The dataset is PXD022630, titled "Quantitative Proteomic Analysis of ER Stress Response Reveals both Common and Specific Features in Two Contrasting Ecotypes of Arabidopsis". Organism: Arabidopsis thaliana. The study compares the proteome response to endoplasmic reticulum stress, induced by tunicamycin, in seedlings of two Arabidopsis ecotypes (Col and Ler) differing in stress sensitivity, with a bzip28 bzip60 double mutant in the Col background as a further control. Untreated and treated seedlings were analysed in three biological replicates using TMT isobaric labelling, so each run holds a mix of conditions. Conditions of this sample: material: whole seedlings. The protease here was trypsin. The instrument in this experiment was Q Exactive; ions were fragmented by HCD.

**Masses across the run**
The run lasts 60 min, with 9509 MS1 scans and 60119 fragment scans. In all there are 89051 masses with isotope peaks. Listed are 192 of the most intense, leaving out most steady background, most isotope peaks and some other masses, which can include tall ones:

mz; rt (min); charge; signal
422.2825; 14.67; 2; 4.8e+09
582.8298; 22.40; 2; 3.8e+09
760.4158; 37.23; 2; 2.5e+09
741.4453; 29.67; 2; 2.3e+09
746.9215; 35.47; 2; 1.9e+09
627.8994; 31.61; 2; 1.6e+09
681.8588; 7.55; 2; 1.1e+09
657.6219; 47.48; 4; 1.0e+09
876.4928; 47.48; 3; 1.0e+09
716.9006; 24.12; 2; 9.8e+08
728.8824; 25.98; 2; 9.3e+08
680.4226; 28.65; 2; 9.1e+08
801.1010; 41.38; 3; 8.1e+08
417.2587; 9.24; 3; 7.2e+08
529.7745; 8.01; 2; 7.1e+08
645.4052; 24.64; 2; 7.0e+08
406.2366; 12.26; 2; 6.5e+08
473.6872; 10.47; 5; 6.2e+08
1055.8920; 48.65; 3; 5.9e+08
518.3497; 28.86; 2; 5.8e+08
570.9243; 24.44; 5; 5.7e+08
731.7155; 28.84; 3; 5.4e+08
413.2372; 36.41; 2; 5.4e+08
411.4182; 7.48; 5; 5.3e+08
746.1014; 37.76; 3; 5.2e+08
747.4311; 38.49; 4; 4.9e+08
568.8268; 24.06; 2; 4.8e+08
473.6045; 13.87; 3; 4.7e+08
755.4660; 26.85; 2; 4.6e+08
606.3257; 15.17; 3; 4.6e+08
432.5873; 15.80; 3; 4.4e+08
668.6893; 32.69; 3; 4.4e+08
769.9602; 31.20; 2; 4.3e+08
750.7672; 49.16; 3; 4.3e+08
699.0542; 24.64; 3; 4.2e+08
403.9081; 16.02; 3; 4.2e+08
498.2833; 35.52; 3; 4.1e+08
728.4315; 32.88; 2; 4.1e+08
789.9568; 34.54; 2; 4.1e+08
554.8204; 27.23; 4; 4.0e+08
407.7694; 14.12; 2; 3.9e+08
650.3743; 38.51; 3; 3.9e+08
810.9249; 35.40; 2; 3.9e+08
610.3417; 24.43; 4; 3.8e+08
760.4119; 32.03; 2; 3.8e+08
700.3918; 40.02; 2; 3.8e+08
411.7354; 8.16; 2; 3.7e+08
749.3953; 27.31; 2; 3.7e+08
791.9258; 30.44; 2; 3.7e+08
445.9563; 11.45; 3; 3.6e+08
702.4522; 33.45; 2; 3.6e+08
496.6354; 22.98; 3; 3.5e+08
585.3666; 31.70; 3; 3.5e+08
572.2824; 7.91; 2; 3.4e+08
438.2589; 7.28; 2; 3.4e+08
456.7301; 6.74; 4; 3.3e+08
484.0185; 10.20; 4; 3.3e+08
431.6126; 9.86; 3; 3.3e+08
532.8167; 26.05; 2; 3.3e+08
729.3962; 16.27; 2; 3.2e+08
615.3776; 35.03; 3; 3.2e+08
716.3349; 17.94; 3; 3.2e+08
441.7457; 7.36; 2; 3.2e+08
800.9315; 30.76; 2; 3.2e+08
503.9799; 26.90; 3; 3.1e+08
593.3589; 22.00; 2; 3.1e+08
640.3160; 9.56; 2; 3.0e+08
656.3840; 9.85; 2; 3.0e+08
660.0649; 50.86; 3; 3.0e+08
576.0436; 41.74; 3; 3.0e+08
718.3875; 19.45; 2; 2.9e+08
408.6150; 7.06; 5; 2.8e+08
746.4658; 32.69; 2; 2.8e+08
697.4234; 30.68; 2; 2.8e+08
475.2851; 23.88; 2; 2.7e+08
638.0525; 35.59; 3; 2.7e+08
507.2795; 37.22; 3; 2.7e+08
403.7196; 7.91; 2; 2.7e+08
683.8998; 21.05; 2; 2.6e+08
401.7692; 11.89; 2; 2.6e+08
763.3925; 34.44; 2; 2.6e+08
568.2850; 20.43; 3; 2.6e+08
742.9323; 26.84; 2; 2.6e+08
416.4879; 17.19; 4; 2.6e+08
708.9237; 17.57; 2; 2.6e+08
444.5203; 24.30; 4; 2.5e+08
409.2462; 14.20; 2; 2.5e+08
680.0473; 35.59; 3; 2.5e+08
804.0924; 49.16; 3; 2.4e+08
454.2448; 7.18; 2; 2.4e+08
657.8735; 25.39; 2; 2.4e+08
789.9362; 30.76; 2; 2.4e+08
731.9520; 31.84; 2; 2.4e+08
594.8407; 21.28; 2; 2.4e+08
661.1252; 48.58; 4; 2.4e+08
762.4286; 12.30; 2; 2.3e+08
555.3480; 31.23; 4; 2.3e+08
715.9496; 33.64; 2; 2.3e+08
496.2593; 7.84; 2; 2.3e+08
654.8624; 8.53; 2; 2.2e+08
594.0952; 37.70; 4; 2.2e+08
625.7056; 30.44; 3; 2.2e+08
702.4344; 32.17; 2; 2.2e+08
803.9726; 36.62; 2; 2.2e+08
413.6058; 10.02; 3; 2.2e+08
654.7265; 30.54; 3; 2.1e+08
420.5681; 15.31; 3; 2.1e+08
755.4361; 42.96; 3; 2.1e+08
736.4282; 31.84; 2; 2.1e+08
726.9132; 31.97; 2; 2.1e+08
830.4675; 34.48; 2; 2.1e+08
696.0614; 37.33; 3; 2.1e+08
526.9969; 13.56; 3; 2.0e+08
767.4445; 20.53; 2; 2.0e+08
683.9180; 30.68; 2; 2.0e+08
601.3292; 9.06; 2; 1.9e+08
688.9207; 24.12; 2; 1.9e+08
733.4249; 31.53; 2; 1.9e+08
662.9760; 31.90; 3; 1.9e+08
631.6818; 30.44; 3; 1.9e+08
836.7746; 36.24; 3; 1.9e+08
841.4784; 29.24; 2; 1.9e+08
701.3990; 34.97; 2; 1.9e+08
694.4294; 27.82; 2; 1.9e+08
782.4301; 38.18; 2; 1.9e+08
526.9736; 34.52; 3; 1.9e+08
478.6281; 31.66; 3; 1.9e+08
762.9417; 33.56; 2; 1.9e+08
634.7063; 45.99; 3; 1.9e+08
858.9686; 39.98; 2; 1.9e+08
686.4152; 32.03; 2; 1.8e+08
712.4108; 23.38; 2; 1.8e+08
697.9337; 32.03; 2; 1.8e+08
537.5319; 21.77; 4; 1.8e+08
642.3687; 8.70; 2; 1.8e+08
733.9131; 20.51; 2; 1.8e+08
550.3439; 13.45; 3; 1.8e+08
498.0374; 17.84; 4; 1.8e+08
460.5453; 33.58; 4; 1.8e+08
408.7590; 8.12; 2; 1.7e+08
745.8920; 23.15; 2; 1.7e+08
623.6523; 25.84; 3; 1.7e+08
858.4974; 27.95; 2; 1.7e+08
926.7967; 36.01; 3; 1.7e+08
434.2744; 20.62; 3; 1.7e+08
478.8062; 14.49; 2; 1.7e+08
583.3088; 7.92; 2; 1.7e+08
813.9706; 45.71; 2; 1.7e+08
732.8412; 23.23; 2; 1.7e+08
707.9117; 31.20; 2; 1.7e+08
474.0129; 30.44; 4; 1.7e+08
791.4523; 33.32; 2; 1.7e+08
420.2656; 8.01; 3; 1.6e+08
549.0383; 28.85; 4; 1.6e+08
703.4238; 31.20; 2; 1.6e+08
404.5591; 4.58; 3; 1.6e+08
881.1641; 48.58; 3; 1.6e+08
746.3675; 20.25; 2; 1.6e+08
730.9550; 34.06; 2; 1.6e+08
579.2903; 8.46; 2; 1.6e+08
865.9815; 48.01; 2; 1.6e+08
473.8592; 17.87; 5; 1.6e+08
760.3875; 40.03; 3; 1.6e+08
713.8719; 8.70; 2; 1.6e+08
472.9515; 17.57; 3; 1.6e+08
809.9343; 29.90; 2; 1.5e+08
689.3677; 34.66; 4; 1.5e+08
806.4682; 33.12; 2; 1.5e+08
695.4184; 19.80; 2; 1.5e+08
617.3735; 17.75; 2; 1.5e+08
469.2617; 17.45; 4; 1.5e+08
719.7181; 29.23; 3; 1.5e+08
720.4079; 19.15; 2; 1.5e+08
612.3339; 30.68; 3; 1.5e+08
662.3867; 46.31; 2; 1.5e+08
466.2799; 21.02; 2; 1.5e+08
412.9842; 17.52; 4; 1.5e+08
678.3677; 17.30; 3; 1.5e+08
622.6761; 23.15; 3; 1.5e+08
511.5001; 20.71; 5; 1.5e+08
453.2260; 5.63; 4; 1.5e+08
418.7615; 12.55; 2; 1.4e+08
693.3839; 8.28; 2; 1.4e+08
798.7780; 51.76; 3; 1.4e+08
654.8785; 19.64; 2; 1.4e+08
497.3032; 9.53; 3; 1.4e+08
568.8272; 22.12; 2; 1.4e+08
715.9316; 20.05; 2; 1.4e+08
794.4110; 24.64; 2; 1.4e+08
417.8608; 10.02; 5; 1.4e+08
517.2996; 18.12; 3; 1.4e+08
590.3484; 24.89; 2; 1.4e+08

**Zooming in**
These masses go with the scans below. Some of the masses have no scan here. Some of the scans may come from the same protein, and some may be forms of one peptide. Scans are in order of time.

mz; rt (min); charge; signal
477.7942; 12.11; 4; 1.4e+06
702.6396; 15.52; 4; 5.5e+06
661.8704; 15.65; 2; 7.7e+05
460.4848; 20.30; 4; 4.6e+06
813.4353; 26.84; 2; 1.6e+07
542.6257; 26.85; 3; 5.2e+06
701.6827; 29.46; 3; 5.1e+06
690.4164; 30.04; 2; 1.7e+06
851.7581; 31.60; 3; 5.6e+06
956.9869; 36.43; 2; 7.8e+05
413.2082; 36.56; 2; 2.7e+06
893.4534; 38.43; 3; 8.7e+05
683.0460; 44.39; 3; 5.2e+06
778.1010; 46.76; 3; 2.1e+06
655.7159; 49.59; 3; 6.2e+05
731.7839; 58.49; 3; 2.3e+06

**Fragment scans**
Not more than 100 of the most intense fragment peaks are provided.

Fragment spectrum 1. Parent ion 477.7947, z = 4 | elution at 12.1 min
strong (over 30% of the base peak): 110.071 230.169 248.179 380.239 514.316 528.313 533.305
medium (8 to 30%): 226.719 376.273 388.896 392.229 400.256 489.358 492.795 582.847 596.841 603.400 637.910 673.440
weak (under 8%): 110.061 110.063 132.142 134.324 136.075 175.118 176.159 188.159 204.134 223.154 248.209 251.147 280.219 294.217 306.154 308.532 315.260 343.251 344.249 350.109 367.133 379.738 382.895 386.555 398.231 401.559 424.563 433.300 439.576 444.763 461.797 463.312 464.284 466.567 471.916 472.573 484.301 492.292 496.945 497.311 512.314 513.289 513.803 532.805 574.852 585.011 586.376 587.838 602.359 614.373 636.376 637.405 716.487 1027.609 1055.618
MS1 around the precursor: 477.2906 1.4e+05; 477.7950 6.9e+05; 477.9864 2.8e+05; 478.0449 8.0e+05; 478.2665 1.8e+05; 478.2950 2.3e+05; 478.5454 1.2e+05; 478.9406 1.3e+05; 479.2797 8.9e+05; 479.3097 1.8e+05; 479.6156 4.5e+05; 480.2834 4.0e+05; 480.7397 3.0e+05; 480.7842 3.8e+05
Labelled peaks: H immonium 110.071, b6²⁺ 528.313, intact tag 230.169, b5²⁺ 492.795, y3 603.400, y1 376.273, b3²⁺ 400.256, b7²⁺ 596.841, y2 489.358, b7³⁺ 398.231, y4 716.487, b4²⁺ 464.284, b7-H2O²⁺ 587.838, b1²⁺ 294.217, y3-NH3 586.376, b6 1055.618, HI-CO internal 223.154, HI internal 251.147
Plausible peptides:
  [+229.1629]-K[+229.1629]PDQGAHINLK[+229.1629]	near certain, 99%

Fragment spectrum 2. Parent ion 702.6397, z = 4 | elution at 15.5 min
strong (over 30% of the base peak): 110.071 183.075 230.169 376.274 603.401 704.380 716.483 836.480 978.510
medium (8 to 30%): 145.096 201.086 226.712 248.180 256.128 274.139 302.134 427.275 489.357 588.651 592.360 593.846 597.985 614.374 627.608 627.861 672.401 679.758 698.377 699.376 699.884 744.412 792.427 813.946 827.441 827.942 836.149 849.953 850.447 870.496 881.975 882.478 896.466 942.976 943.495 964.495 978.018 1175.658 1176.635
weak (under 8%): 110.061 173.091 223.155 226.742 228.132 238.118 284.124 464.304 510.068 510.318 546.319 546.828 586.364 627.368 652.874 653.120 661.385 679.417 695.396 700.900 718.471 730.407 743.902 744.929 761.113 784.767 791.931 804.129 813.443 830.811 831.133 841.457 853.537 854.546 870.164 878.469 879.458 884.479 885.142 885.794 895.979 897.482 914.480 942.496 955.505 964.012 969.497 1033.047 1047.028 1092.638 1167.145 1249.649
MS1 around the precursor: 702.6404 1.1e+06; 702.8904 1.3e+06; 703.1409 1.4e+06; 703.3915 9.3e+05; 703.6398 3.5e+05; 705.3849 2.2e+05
Compared with scan 1, this peptide measures about 899.38 Da heavier. The peaks in common include scan 1's y1, y2, y3 and y4. Moved by the same mass, divided by the ion's charge: scan 1's b1²⁺ to 743.902 (b9²⁺ here), b3²⁺ to 849.953 (b11²⁺ here), b5²⁺ to 942.496 (b13²⁺ here), b6²⁺ to 978.018 (b14²⁺ here).
Labelled peaks: H immonium 110.071, y3 603.401, b2-H2O 183.075, intact tag 230.169, y1 376.274, y4 716.483, y2 489.357, b2 201.086, b3 302.134, y12³⁺+i 679.758, b11²⁺+i 850.447, y16⁴⁺+i 627.608, b14²⁺ 978.018, a3 274.139, b10²⁺ 792.427, y16⁴⁺+2i 627.861, y16³⁺ 836.149, y5²⁺ 427.275, precursor-NH3⁴⁺ 698.377, b11²⁺ 849.953, y3-NH3 586.364, y16⁴⁺ 627.368, b14-NH3²⁺ 969.497, y8-NH3²⁺ 546.828, y10²⁺ 661.385, y10-NH3²⁺ 652.874, y12³⁺ 679.417, a2 173.091, y5 853.537, b3-H2O 284.124, b13²⁺ 942.496, b9²⁺ 743.902, b11-NH3²⁺ 841.457, y8-NH3 1092.638
Plausible peptides:
  [+42.0106]-SATPEEDK[+229.1629]K[+229.1629]PDQGAHINLK[+229.1629]	near certain, 99%

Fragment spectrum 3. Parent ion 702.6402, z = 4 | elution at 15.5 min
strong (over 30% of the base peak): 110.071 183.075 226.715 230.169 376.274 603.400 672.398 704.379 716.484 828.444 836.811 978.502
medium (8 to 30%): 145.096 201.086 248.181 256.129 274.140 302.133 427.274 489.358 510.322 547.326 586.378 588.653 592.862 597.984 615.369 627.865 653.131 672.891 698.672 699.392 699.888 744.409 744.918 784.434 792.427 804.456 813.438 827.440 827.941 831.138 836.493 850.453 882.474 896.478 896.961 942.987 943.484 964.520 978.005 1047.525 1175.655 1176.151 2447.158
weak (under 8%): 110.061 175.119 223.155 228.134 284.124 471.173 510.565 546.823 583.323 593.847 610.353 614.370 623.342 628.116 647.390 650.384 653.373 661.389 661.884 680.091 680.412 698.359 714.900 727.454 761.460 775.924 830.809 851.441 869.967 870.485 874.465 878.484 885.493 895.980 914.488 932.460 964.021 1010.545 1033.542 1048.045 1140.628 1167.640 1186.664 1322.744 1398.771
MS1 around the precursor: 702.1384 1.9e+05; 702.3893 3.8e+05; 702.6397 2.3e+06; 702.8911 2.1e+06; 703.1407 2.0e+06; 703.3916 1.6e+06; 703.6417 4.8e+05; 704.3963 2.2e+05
Same precursor as scan 2 and at about the same time. Recurring here: scan 2's b3, b10²⁺, b14²⁺, y1, y2, y3, y4 and y5²⁺.
Labelled peaks: H immonium 110.071, y3 603.400, b2-H2O 183.075, intact tag 230.169, y1 376.274, y4 716.484, y2 489.358, b2 201.086, y5²⁺ 427.274, a3 274.140, b14²⁺ 978.005, b3 302.133, b10²⁺ 792.427, y3-NH3 586.378, y8-NH3²⁺ 546.823, b3-H2O 284.124, PEED internal 471.173
Plausible peptides:
  [+42.0106]-SATPEEDK[+229.1629]K[+229.1629]PDQGAHINLK[+229.1629]	near certain, 99%

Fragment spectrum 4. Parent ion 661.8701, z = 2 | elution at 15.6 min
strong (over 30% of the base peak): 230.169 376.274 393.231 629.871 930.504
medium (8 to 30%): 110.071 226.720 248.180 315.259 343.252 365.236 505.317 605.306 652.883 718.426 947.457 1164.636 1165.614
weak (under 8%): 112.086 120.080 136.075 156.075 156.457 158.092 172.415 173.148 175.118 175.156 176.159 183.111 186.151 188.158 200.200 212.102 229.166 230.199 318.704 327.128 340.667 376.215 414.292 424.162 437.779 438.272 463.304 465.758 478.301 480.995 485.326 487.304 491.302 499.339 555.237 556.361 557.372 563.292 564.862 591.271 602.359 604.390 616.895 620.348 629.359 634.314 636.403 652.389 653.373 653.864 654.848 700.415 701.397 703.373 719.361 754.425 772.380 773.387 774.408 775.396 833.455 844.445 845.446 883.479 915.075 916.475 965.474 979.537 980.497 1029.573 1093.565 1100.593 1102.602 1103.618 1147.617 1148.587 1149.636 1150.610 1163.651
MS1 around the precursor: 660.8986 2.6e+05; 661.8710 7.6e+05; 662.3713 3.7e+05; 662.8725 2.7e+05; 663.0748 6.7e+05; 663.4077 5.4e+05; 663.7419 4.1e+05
Labelled peaks: intact tag 230.169, y1 376.274, y6 930.504, b1 393.231, a1 365.236, y4 718.426, b3 605.306, b6 947.457, precursor-NH3²⁺ 653.373, y3 604.390, y2 491.302, Y immonium 136.075, precursor-NH3²⁺+i 653.864, PDN internal 327.128, y5 833.455, PDNLD internal 555.237, y4-H2O 700.415, b4 719.361, y4-NH3 701.397, y6²⁺ 465.758
Plausible peptides:
  [+229.1629]-YPDNLDK[+229.1629]	near certain, 99%

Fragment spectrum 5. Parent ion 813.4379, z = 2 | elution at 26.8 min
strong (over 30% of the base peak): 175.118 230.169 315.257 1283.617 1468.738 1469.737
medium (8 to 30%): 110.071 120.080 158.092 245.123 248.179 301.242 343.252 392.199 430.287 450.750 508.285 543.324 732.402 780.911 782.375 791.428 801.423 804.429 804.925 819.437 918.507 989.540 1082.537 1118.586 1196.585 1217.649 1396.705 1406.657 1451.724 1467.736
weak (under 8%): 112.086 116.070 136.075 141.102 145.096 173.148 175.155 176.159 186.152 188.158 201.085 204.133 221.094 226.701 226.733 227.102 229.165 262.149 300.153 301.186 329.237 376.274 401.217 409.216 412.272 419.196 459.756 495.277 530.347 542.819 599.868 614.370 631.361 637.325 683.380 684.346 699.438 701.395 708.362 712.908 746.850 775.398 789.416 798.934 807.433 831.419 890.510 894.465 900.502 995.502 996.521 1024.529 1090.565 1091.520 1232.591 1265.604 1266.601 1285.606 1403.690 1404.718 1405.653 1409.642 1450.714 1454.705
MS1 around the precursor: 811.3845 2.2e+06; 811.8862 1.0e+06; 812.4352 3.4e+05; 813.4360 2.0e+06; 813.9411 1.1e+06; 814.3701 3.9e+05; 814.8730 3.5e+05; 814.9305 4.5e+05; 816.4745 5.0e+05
Labelled peaks: intact tag 230.169, y12 1283.617, y1 175.118, a1 315.257, b9 1118.586, b1 343.252, precursor-NH3²⁺ 804.925, y4 508.285, b6 819.437, b7 918.507, b8 989.540, precursor-H2O²⁺ 804.429, F immonium 120.080, b6-H2O 801.423, y10 1082.537, y11 1196.585, b5 732.402, y2-NH3 245.123, y1-NH3 158.092, b2 430.287, b10 1217.649, y9 995.502, R-NH3 immonium 112.086, b4 631.361, y8 894.465, y2 262.149, y6 708.362, y12-NH3 1266.601, y7 807.433, y3 409.216, AE internal 201.085, y9+i 996.521, y12-H2O 1265.604, b7-H2O 900.502, a7 890.510, VAE internal 300.153, b2-H2O 412.272, y5 637.325, y7-H2O 789.416
Plausible peptides:
  [+229.1629]-ISNSTSVAEVFSR	near certain, 99%

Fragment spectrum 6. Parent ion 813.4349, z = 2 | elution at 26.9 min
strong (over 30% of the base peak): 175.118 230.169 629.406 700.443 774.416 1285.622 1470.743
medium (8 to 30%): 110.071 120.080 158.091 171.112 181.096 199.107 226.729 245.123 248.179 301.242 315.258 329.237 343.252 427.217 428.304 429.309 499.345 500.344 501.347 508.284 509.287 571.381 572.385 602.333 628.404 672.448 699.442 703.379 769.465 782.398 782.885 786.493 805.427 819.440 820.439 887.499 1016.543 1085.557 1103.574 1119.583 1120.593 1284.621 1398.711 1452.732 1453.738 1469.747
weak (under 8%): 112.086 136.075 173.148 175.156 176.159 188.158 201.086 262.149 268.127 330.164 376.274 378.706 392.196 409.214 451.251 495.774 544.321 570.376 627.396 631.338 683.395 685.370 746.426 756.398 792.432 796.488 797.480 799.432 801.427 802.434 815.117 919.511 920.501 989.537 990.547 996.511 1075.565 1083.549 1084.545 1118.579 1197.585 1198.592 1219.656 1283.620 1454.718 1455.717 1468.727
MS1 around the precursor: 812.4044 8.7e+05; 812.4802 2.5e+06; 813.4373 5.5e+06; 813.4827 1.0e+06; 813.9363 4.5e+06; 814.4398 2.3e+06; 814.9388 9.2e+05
The same precursor as scan 5 and at about the same time. Recurring here: that scan's b6, b8, b9, y1, y2, y3, y4 and y12.
Labelled peaks: intact tag 230.169, y1 175.118, a1 315.258, b1 343.252, F immonium 120.080, y4 508.284, y1-NH3 158.091, y2-NH3 245.123, b6 819.440, b6-H2O+i 802.434, b6-H2O 801.427, R-NH3 immonium 112.086, y3-NH3 392.196, b9 1118.579, b3 544.321, y3 409.214, y12 1283.620, y2 262.149, b8 989.537
Plausible peptides:
  [+229.1629]-ISNSTSVAEVFSR	very likely, 90%

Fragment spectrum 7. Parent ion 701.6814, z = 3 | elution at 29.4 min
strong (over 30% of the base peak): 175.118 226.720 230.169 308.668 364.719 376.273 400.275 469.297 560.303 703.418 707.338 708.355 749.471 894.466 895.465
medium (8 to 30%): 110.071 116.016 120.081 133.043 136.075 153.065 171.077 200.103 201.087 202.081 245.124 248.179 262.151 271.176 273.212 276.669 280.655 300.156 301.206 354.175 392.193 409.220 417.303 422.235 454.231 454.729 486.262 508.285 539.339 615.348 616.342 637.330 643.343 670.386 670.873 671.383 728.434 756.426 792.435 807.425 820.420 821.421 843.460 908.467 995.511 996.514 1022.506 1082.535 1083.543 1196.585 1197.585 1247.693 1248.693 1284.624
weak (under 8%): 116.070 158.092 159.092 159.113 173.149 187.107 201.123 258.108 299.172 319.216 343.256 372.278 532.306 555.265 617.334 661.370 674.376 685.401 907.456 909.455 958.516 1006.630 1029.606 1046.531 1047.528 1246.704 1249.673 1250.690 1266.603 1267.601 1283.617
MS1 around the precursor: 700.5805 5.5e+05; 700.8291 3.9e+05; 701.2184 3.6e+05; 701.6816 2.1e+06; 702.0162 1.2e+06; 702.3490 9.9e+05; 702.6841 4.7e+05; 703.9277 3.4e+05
Relative to scan 5, the neutral mass is about 477.16 Da heavier. Shared peaks include scan 5's y5, y6, y7, y8, y9, y10, y11 and y12. Moved by the same mass: that scan's b1 to 820.420 (b5 here), b2 to 907.456 (b6 here).
Labelled peaks: y6 708.355, b3 560.303, intact tag 230.169, b4 707.338, b2 400.275, y1 175.118, y8+i 895.465, y8 894.466, b4-CH4SO 643.343, y4 508.285, y7 807.425, y5 637.330, b5+i 821.421, b5 820.420, b1 301.206, y10+i 1083.543, y10 1082.535, y9 995.511, y11+i 1197.585, y3 409.220, y2-NH3 245.124, F immonium 120.081, C(cam) immonium 133.043, y11 1196.585, b5-CH4SO 756.426, VAE internal 300.156, y3-NH3 392.193, y2 262.151, b6-CH4SO 843.460, a5 792.435, a1 273.212, a2 372.278, a3 532.306, y12-NH3+i 1267.601, y1-NH3 158.092, y12-NH3 1266.603, y12 1283.617, b6 907.456
Plausible peptides:
  [+229.1629]-AVC[+57.0215]M[+15.9949]ISNSTSVAEVFSR	near certain, 99%

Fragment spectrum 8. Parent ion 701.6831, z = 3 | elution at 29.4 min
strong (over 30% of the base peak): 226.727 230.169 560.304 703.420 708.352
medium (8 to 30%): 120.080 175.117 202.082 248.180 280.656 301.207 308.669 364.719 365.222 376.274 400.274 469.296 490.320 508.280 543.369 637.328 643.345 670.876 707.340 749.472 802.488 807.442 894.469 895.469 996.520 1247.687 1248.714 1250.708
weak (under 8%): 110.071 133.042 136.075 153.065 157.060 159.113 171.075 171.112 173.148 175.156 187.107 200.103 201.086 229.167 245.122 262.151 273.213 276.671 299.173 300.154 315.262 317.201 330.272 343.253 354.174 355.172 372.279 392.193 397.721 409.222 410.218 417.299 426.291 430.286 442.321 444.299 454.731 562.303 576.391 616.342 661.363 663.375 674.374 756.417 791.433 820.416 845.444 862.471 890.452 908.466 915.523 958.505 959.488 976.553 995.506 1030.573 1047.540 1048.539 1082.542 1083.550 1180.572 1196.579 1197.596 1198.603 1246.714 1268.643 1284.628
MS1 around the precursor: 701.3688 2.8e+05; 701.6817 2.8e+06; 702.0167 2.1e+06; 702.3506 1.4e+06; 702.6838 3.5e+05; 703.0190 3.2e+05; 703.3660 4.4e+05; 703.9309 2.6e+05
The same precursor as scan 7 and at about the same time. Shared peaks include that scan's y4, y5, y6, y7, y8, y9, y10 and y11.
Labelled peaks: intact tag 230.169, y6 708.352, b3 560.304, b4 707.340, b2 400.274, y1 175.117, y8+i 895.469, b4-CH4SO 643.345, y8 894.469, y4 508.280, b1 301.207, F immonium 120.080, y5 637.328, y7 807.442, y9 995.506, VAE internal 300.154, y11+2i 1198.603, b5 820.416, y2 262.151, C(cam) immonium 133.042, y3 409.222, y10 1082.542, y11+i 1197.596, b5-CH4SO 756.417, y11 1196.579, a1 273.213, y2-NH3 245.122, a2 372.279, y3-NH3 392.193
Plausible peptides:
  [+229.1629]-AVC[+57.0215]M[+15.9949]ISNSTSVAEVFSR	near certain, 99%

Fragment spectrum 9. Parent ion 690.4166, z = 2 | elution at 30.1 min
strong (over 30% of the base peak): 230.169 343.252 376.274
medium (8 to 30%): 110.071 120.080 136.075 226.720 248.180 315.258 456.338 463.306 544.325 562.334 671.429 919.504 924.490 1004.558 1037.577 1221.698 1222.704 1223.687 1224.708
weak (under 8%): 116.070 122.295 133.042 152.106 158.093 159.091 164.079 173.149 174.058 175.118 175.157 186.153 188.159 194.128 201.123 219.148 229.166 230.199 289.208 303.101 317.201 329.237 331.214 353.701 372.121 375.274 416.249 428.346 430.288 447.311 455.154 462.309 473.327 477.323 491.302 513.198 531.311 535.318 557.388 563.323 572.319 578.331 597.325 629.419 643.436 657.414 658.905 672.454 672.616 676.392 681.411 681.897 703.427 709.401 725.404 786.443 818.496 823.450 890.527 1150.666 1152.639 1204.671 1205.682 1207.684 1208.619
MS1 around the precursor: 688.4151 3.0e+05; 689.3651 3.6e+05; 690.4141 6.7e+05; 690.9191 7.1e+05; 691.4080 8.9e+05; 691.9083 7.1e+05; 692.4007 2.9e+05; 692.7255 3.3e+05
Labelled peaks: intact tag 230.169, y1 376.274, b1 343.252, y6 924.490, F immonium 120.080, a1 315.258, y7 1037.577, y3 562.334, b7 1004.558, y3-H2O 544.325, b2 456.338, b4 671.429, y2 491.302, b3 557.388, y5 823.450, precursor-NH3²⁺ 681.897, y4 709.401, b5 818.496, precursor-H2O²⁺ 681.411, a4 643.436, a2 428.346
Plausible peptides:
  [+229.1629]-LITNFADK[+229.1629]	near certain, 99%

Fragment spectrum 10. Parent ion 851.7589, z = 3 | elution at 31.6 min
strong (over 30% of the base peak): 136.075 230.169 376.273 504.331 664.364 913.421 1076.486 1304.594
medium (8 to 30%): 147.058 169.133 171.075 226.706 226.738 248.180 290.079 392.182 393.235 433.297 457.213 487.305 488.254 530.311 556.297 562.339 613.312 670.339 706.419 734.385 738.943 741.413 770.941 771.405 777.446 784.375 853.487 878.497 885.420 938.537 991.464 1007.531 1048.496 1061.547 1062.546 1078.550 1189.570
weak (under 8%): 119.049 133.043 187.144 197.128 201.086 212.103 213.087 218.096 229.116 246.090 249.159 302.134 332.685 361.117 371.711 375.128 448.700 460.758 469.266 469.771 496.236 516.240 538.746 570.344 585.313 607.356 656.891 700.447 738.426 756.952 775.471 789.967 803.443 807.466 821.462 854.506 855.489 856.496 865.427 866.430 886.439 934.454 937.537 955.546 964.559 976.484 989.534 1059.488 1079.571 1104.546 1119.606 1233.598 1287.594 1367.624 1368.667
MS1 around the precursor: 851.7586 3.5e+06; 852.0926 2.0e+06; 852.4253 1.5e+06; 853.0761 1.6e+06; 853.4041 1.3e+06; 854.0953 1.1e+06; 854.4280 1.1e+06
Labelled peaks: Y immonium 136.075, intact tag 230.169, y1 376.273, b3 530.311, y5 734.385, b5 741.413, y2 433.297, y3 562.339, y8+i 1062.546, y8 1061.547, C(cam) immonium 133.043, y6 865.427, b7 955.546, b7-H2O 937.537, VC[+57.0215]D internal 375.128
Plausible peptides:
  [+229.1629]-SVNPNLTYVC[+57.0215]DPVMGDEGK[+229.1629]	near certain, 99%

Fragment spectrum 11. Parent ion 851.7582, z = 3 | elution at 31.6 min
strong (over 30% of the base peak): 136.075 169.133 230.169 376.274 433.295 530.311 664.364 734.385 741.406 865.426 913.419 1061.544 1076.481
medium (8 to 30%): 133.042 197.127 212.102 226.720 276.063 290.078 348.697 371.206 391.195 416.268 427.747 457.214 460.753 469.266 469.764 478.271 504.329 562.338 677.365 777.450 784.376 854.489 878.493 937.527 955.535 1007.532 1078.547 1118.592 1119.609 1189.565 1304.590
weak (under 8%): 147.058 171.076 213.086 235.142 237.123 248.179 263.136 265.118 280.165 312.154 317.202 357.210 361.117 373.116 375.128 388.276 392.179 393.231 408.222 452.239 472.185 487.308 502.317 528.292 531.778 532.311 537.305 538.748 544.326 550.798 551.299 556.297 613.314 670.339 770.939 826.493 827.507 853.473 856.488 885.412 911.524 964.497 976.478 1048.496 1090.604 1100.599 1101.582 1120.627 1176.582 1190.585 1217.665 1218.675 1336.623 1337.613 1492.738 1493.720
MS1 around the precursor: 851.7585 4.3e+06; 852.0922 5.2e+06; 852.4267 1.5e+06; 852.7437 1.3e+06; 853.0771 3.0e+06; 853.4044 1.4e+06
The same precursor as scan 10 and at about the same time. The peaks in common include scan 10's b5, b7, y1, y2, y3, y5, y6 and y8.
Labelled peaks: Y immonium 136.075, b3 530.311, y5 734.385, intact tag 230.169, y6 865.426, b5 741.406, y1 376.274, y8 1061.544, PV-CO internal 169.133, y2 433.295, y3 562.338, b7-H2O 937.527, b7 955.535, b6 854.489, PV internal 197.127, NP internal 212.102, y4 677.365, b2 416.268, C[+57.0215]D internal 276.063, b8 1118.592, b8+i 1119.609, C(cam) immonium 133.042, YV-CO internal 235.142, a6 826.493, VC[+57.0215]D internal 375.128, b9+i 1218.675, b9 1217.665, DP internal 213.086, TY-CO internal 237.123, y7 964.497, b8-NH3 1101.582, b11+i 1493.720, a6+i 827.507, y9 1176.582, C[+57.0215]DP internal 373.116, y3-H2O 544.326, DPV internal 312.154, TY internal 265.118, b1 317.202, a3 502.317, b11 1492.738, VC[+57.0215]DP internal 472.185, YV internal 263.136, b8-H2O 1100.599, a2 388.276, b8+2i 1120.627, a8 1090.604
Plausible peptides:
  [+229.1629]-SVNPNLTYVC[+57.0215]DPVMGDEGK[+229.1629]	near certain, 99%

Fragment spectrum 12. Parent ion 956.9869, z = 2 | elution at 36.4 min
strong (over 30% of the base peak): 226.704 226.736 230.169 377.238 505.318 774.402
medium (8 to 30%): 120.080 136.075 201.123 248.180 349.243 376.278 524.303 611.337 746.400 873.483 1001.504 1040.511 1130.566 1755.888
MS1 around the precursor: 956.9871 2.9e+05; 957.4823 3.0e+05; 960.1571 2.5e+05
Labelled peaks: intact tag 230.169, y2 505.318, b1 377.238, b4 774.402, y1 376.278, a1 349.243, b3 611.337, y6 1040.511, b5 873.483, a4 746.400, b2 524.303, b7 1130.566, F immonium 120.080, Y immonium 136.075
Plausible peptides:
  [+229.1629]-FFSYVQEYDEK[+229.1629]	near certain, 99%

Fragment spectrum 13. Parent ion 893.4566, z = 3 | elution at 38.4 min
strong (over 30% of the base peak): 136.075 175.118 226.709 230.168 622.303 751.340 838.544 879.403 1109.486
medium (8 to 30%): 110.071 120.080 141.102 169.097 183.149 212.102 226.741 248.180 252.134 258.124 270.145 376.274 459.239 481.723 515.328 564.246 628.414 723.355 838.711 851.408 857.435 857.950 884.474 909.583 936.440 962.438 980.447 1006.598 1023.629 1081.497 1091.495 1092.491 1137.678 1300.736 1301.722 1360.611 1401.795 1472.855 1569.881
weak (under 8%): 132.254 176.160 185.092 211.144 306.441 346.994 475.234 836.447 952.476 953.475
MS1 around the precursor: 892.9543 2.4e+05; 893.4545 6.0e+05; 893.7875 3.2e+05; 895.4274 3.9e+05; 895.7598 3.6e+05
Labelled peaks: y8 838.544, b7 1109.486, b4 751.340, intact tag 230.168, b3 622.303, Y immonium 136.075, y1 175.118, b5 879.403, y9 909.583, b6 980.447, PAT-H2O internal 252.134, PA internal 169.097, y5 515.328, y11 1137.678, y10 1023.629, PAT internal 270.145, PA-CO internal 141.102, y15 1569.881, b6-H2O 962.438, a4 723.355, a7 1081.497, y12+i 1301.722, y12 1300.736, b2 459.239, b7-NH3 1092.491, y13 1401.795, y6 628.414, PL-CO internal 183.149, b10-H2O 1360.611, a5 851.408, y10-NH3 1006.598, b7-H2O 1091.495, PL internal 211.144
Plausible peptides:
  [+229.1629]-DNYEQTEPATYNNAPLLGVLAR	near certain, 99%

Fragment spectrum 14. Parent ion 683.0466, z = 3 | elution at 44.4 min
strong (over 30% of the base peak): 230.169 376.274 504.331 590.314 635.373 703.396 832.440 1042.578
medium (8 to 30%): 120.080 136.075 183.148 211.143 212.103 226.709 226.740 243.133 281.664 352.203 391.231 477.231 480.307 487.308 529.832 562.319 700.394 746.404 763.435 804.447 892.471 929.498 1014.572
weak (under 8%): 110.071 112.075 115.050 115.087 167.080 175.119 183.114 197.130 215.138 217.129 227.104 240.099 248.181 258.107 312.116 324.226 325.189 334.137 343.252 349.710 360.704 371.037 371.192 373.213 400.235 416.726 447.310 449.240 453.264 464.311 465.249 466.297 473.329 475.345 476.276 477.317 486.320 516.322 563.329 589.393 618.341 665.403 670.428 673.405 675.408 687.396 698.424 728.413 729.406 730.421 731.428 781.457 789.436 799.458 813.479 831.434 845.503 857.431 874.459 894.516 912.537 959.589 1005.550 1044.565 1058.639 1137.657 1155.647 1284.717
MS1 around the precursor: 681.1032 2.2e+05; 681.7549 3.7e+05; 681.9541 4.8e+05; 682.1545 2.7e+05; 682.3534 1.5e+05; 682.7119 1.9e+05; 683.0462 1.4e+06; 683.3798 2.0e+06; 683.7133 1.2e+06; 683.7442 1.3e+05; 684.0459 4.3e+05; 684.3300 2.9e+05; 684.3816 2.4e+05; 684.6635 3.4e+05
Labelled peaks: b5 832.440, y1 376.274, y2 504.331, b3 590.314, b4 703.396, y3 635.373, intact tag 230.169, b7 1042.578, PL-CO internal 183.148, y4 763.435, y5 892.471, PL internal 211.143, y2-NH3 487.308, LE internal 243.133, b2 477.231, a3 562.319, a5 804.447, a7 1014.572, b6 929.498, y4-NH3 746.404, LE-CO internal 215.138, EQ-H2O internal 240.099, EQ internal 258.107, b8-H2O 1137.657, PLI internal 324.226, y5-H2O 874.459, a4 675.408, ILEP internal 453.264, b8 1155.647, y6 1005.550, b9 1284.717, y2-H2O 486.320, y3-NH3 618.341, a2 449.240, a3+i 563.329, EP internal 227.104, y10²⁺ 729.406, IEQ internal 371.192
Plausible peptides:
  [+229.1629]-SC[+57.0215]ILEPLIEQMQK[+229.1629]	near certain, 99%
Probable second peptide in the scan: [+229.1629]-IHFATLPNIIPSELVR, charge 3, m/z 683.74; its peaks: y1 175.119, b2 480.307, b4 698.424, y6 700.394, b5 799.458, y7 813.479, b6 912.537

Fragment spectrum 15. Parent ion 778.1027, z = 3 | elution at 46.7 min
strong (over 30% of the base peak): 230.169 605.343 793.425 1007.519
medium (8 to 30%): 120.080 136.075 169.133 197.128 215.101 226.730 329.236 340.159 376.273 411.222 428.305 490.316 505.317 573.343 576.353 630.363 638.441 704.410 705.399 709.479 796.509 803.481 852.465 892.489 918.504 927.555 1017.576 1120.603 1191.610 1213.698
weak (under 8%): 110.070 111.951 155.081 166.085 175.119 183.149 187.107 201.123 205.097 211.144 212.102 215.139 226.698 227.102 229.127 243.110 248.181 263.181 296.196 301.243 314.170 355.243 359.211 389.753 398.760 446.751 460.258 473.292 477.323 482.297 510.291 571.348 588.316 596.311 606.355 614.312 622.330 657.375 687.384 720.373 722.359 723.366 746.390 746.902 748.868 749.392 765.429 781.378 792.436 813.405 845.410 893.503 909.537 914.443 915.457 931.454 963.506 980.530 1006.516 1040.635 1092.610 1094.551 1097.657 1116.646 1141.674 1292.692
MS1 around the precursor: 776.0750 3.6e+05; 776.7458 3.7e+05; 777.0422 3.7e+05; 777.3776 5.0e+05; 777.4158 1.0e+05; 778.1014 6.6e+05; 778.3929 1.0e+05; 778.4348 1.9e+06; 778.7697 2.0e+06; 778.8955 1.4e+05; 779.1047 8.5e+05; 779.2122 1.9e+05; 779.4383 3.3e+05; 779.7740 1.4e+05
Labelled peaks: intact tag 230.169, y1 376.273, b6 796.509, b2 428.305, F immonium 120.080, y4 705.399, y3 576.353, y5 852.465, y8 1191.610, b7 927.555, b5 709.479, b4 638.441, y2 505.317, b1 329.236, PNQ internal 340.159, b8 1040.635, b7-H2O 909.537, b9 1141.674, y4-H2O 687.384, y7 1094.551, y6 980.530, y6-NH3 963.506, a1 301.243, y8²⁺ 596.311
Plausible peptides:
  [+229.1629]-VVPLASMLTPNQFEAEK[+229.1629]	near certain, 99%

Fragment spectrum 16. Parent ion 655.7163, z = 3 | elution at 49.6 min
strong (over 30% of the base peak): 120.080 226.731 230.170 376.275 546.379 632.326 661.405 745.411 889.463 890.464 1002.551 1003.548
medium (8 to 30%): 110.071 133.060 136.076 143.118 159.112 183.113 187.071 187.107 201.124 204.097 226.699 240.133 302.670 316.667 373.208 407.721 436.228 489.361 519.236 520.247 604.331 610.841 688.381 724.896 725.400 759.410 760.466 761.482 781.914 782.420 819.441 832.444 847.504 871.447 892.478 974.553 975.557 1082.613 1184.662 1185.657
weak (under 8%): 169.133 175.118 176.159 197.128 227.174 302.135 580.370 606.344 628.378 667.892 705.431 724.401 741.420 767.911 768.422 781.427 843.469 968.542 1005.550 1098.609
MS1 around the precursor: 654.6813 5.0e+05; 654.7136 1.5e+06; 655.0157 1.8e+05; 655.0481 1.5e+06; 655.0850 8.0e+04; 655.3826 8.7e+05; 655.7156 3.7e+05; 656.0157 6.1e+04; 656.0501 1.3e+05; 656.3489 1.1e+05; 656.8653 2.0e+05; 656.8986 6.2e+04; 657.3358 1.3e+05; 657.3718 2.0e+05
Labelled peaks: b6+i 890.464, y4 661.405, y1 376.275, y3 546.379, b6 889.463, b3 632.326, b7+i 1003.548, intact tag 230.170, b7 1002.551, b4 745.411, y6 847.504, b2 519.236, SV-CO internal 159.112, y2 489.361, y5 760.466, b5 832.444, a7+i 975.557, a3 604.331, b6-H2O 871.447, SV internal 187.107, b9-H2O+i 1185.657, LS internal 201.124, b2+i 520.247, a7 974.553, b9-H2O 1184.662, y5+i 761.482, LS-H2O internal 183.113, SVD internal 302.135, IL internal 227.174
Plausible peptides:
  [+229.1629]-EC[+57.0215]ILSGLLSVDGLK[+229.1629] via the M+3 peak	near certain, 99%

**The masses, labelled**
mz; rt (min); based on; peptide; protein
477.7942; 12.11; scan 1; [+229.1629]-K[+229.1629]PDQGAHINLK[+229.1629]; SUMO2
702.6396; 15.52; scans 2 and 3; [+42.0106]-SATPEEDK[+229.1629]K[+229.1629]PDQGAHINLK[+229.1629]; SUMO2
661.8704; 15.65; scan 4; [+229.1629]-YPDNLDK[+229.1629]; PK
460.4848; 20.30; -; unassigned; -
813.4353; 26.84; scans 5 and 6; [+229.1629]-ISNSTSVAEVFSR; TUBA2 (or a close relative)
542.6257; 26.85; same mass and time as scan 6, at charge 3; [+229.1629]-ISNSTSVAEVFSR; TUBA2 (or a close relative)
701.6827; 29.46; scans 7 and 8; [+229.1629]-AVC[+57.0215]M[+15.9949]ISNSTSVAEVFSR; TUBA2 (or a close relative)
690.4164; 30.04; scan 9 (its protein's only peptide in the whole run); [+229.1629]-LITNFADK[+229.1629]; Phosphatidate cytidylyltransferase, mitochondrial (A0A178V9I7) (rests on one peptide)
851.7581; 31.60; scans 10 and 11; [+229.1629]-SVNPNLTYVC[+57.0215]DPVMGDEGK[+229.1629]; PK
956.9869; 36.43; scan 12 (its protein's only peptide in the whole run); [+229.1629]-FFSYVQEYDEK[+229.1629]; GDI1 (rests on one peptide)
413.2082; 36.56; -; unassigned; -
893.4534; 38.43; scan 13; [+229.1629]-DNYEQTEPATYNNAPLLGVLAR; At4g11050 (or a close relative)
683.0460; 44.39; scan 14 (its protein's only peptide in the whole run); [+229.1629]-SC[+57.0215]ILEPLIEQMQK[+229.1629]; ndhS (rests on one peptide)
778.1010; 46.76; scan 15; [+229.1629]-VVPLASMLTPNQFEAEK[+229.1629]; PK
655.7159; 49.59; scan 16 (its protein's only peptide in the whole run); [+229.1629]-EC[+57.0215]ILSGLLSVDGLK[+229.1629] via the M+3 peak; GDI1 (or a close relative) (rests on one peptide)
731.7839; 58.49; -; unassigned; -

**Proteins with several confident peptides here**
- Scans 1, 2 and 3: 2 peptides of Small ubiquitin-related modifier 2 (SUMO2, Q9FLP6). These scans cover residues 2-20 of its 103 residues.
- Scans 4, 10, 11 and 15: 3 peptides of Pyridoxal kinase (PK, Q8W1X2). These scans cover residues 114-132, 147-163 and 247-253 of its 309 residues.
- Scans 5, 6, 7 and 8: 2 peptides of Tubulin alpha-2 chain (TUBA2, B9DGT7). These scans cover residues 374-390 of its 450 residues. Each could also come from a close relative.
- Scans 12 and 16: 2 peptides of Guanosine nucleotide diphosphate dissociation inhibitor 1 (GDI1, Q96254). These scans cover residues 16-29 and 142-152 of its 445 residues. 1 of the peptides could also come from a close relative.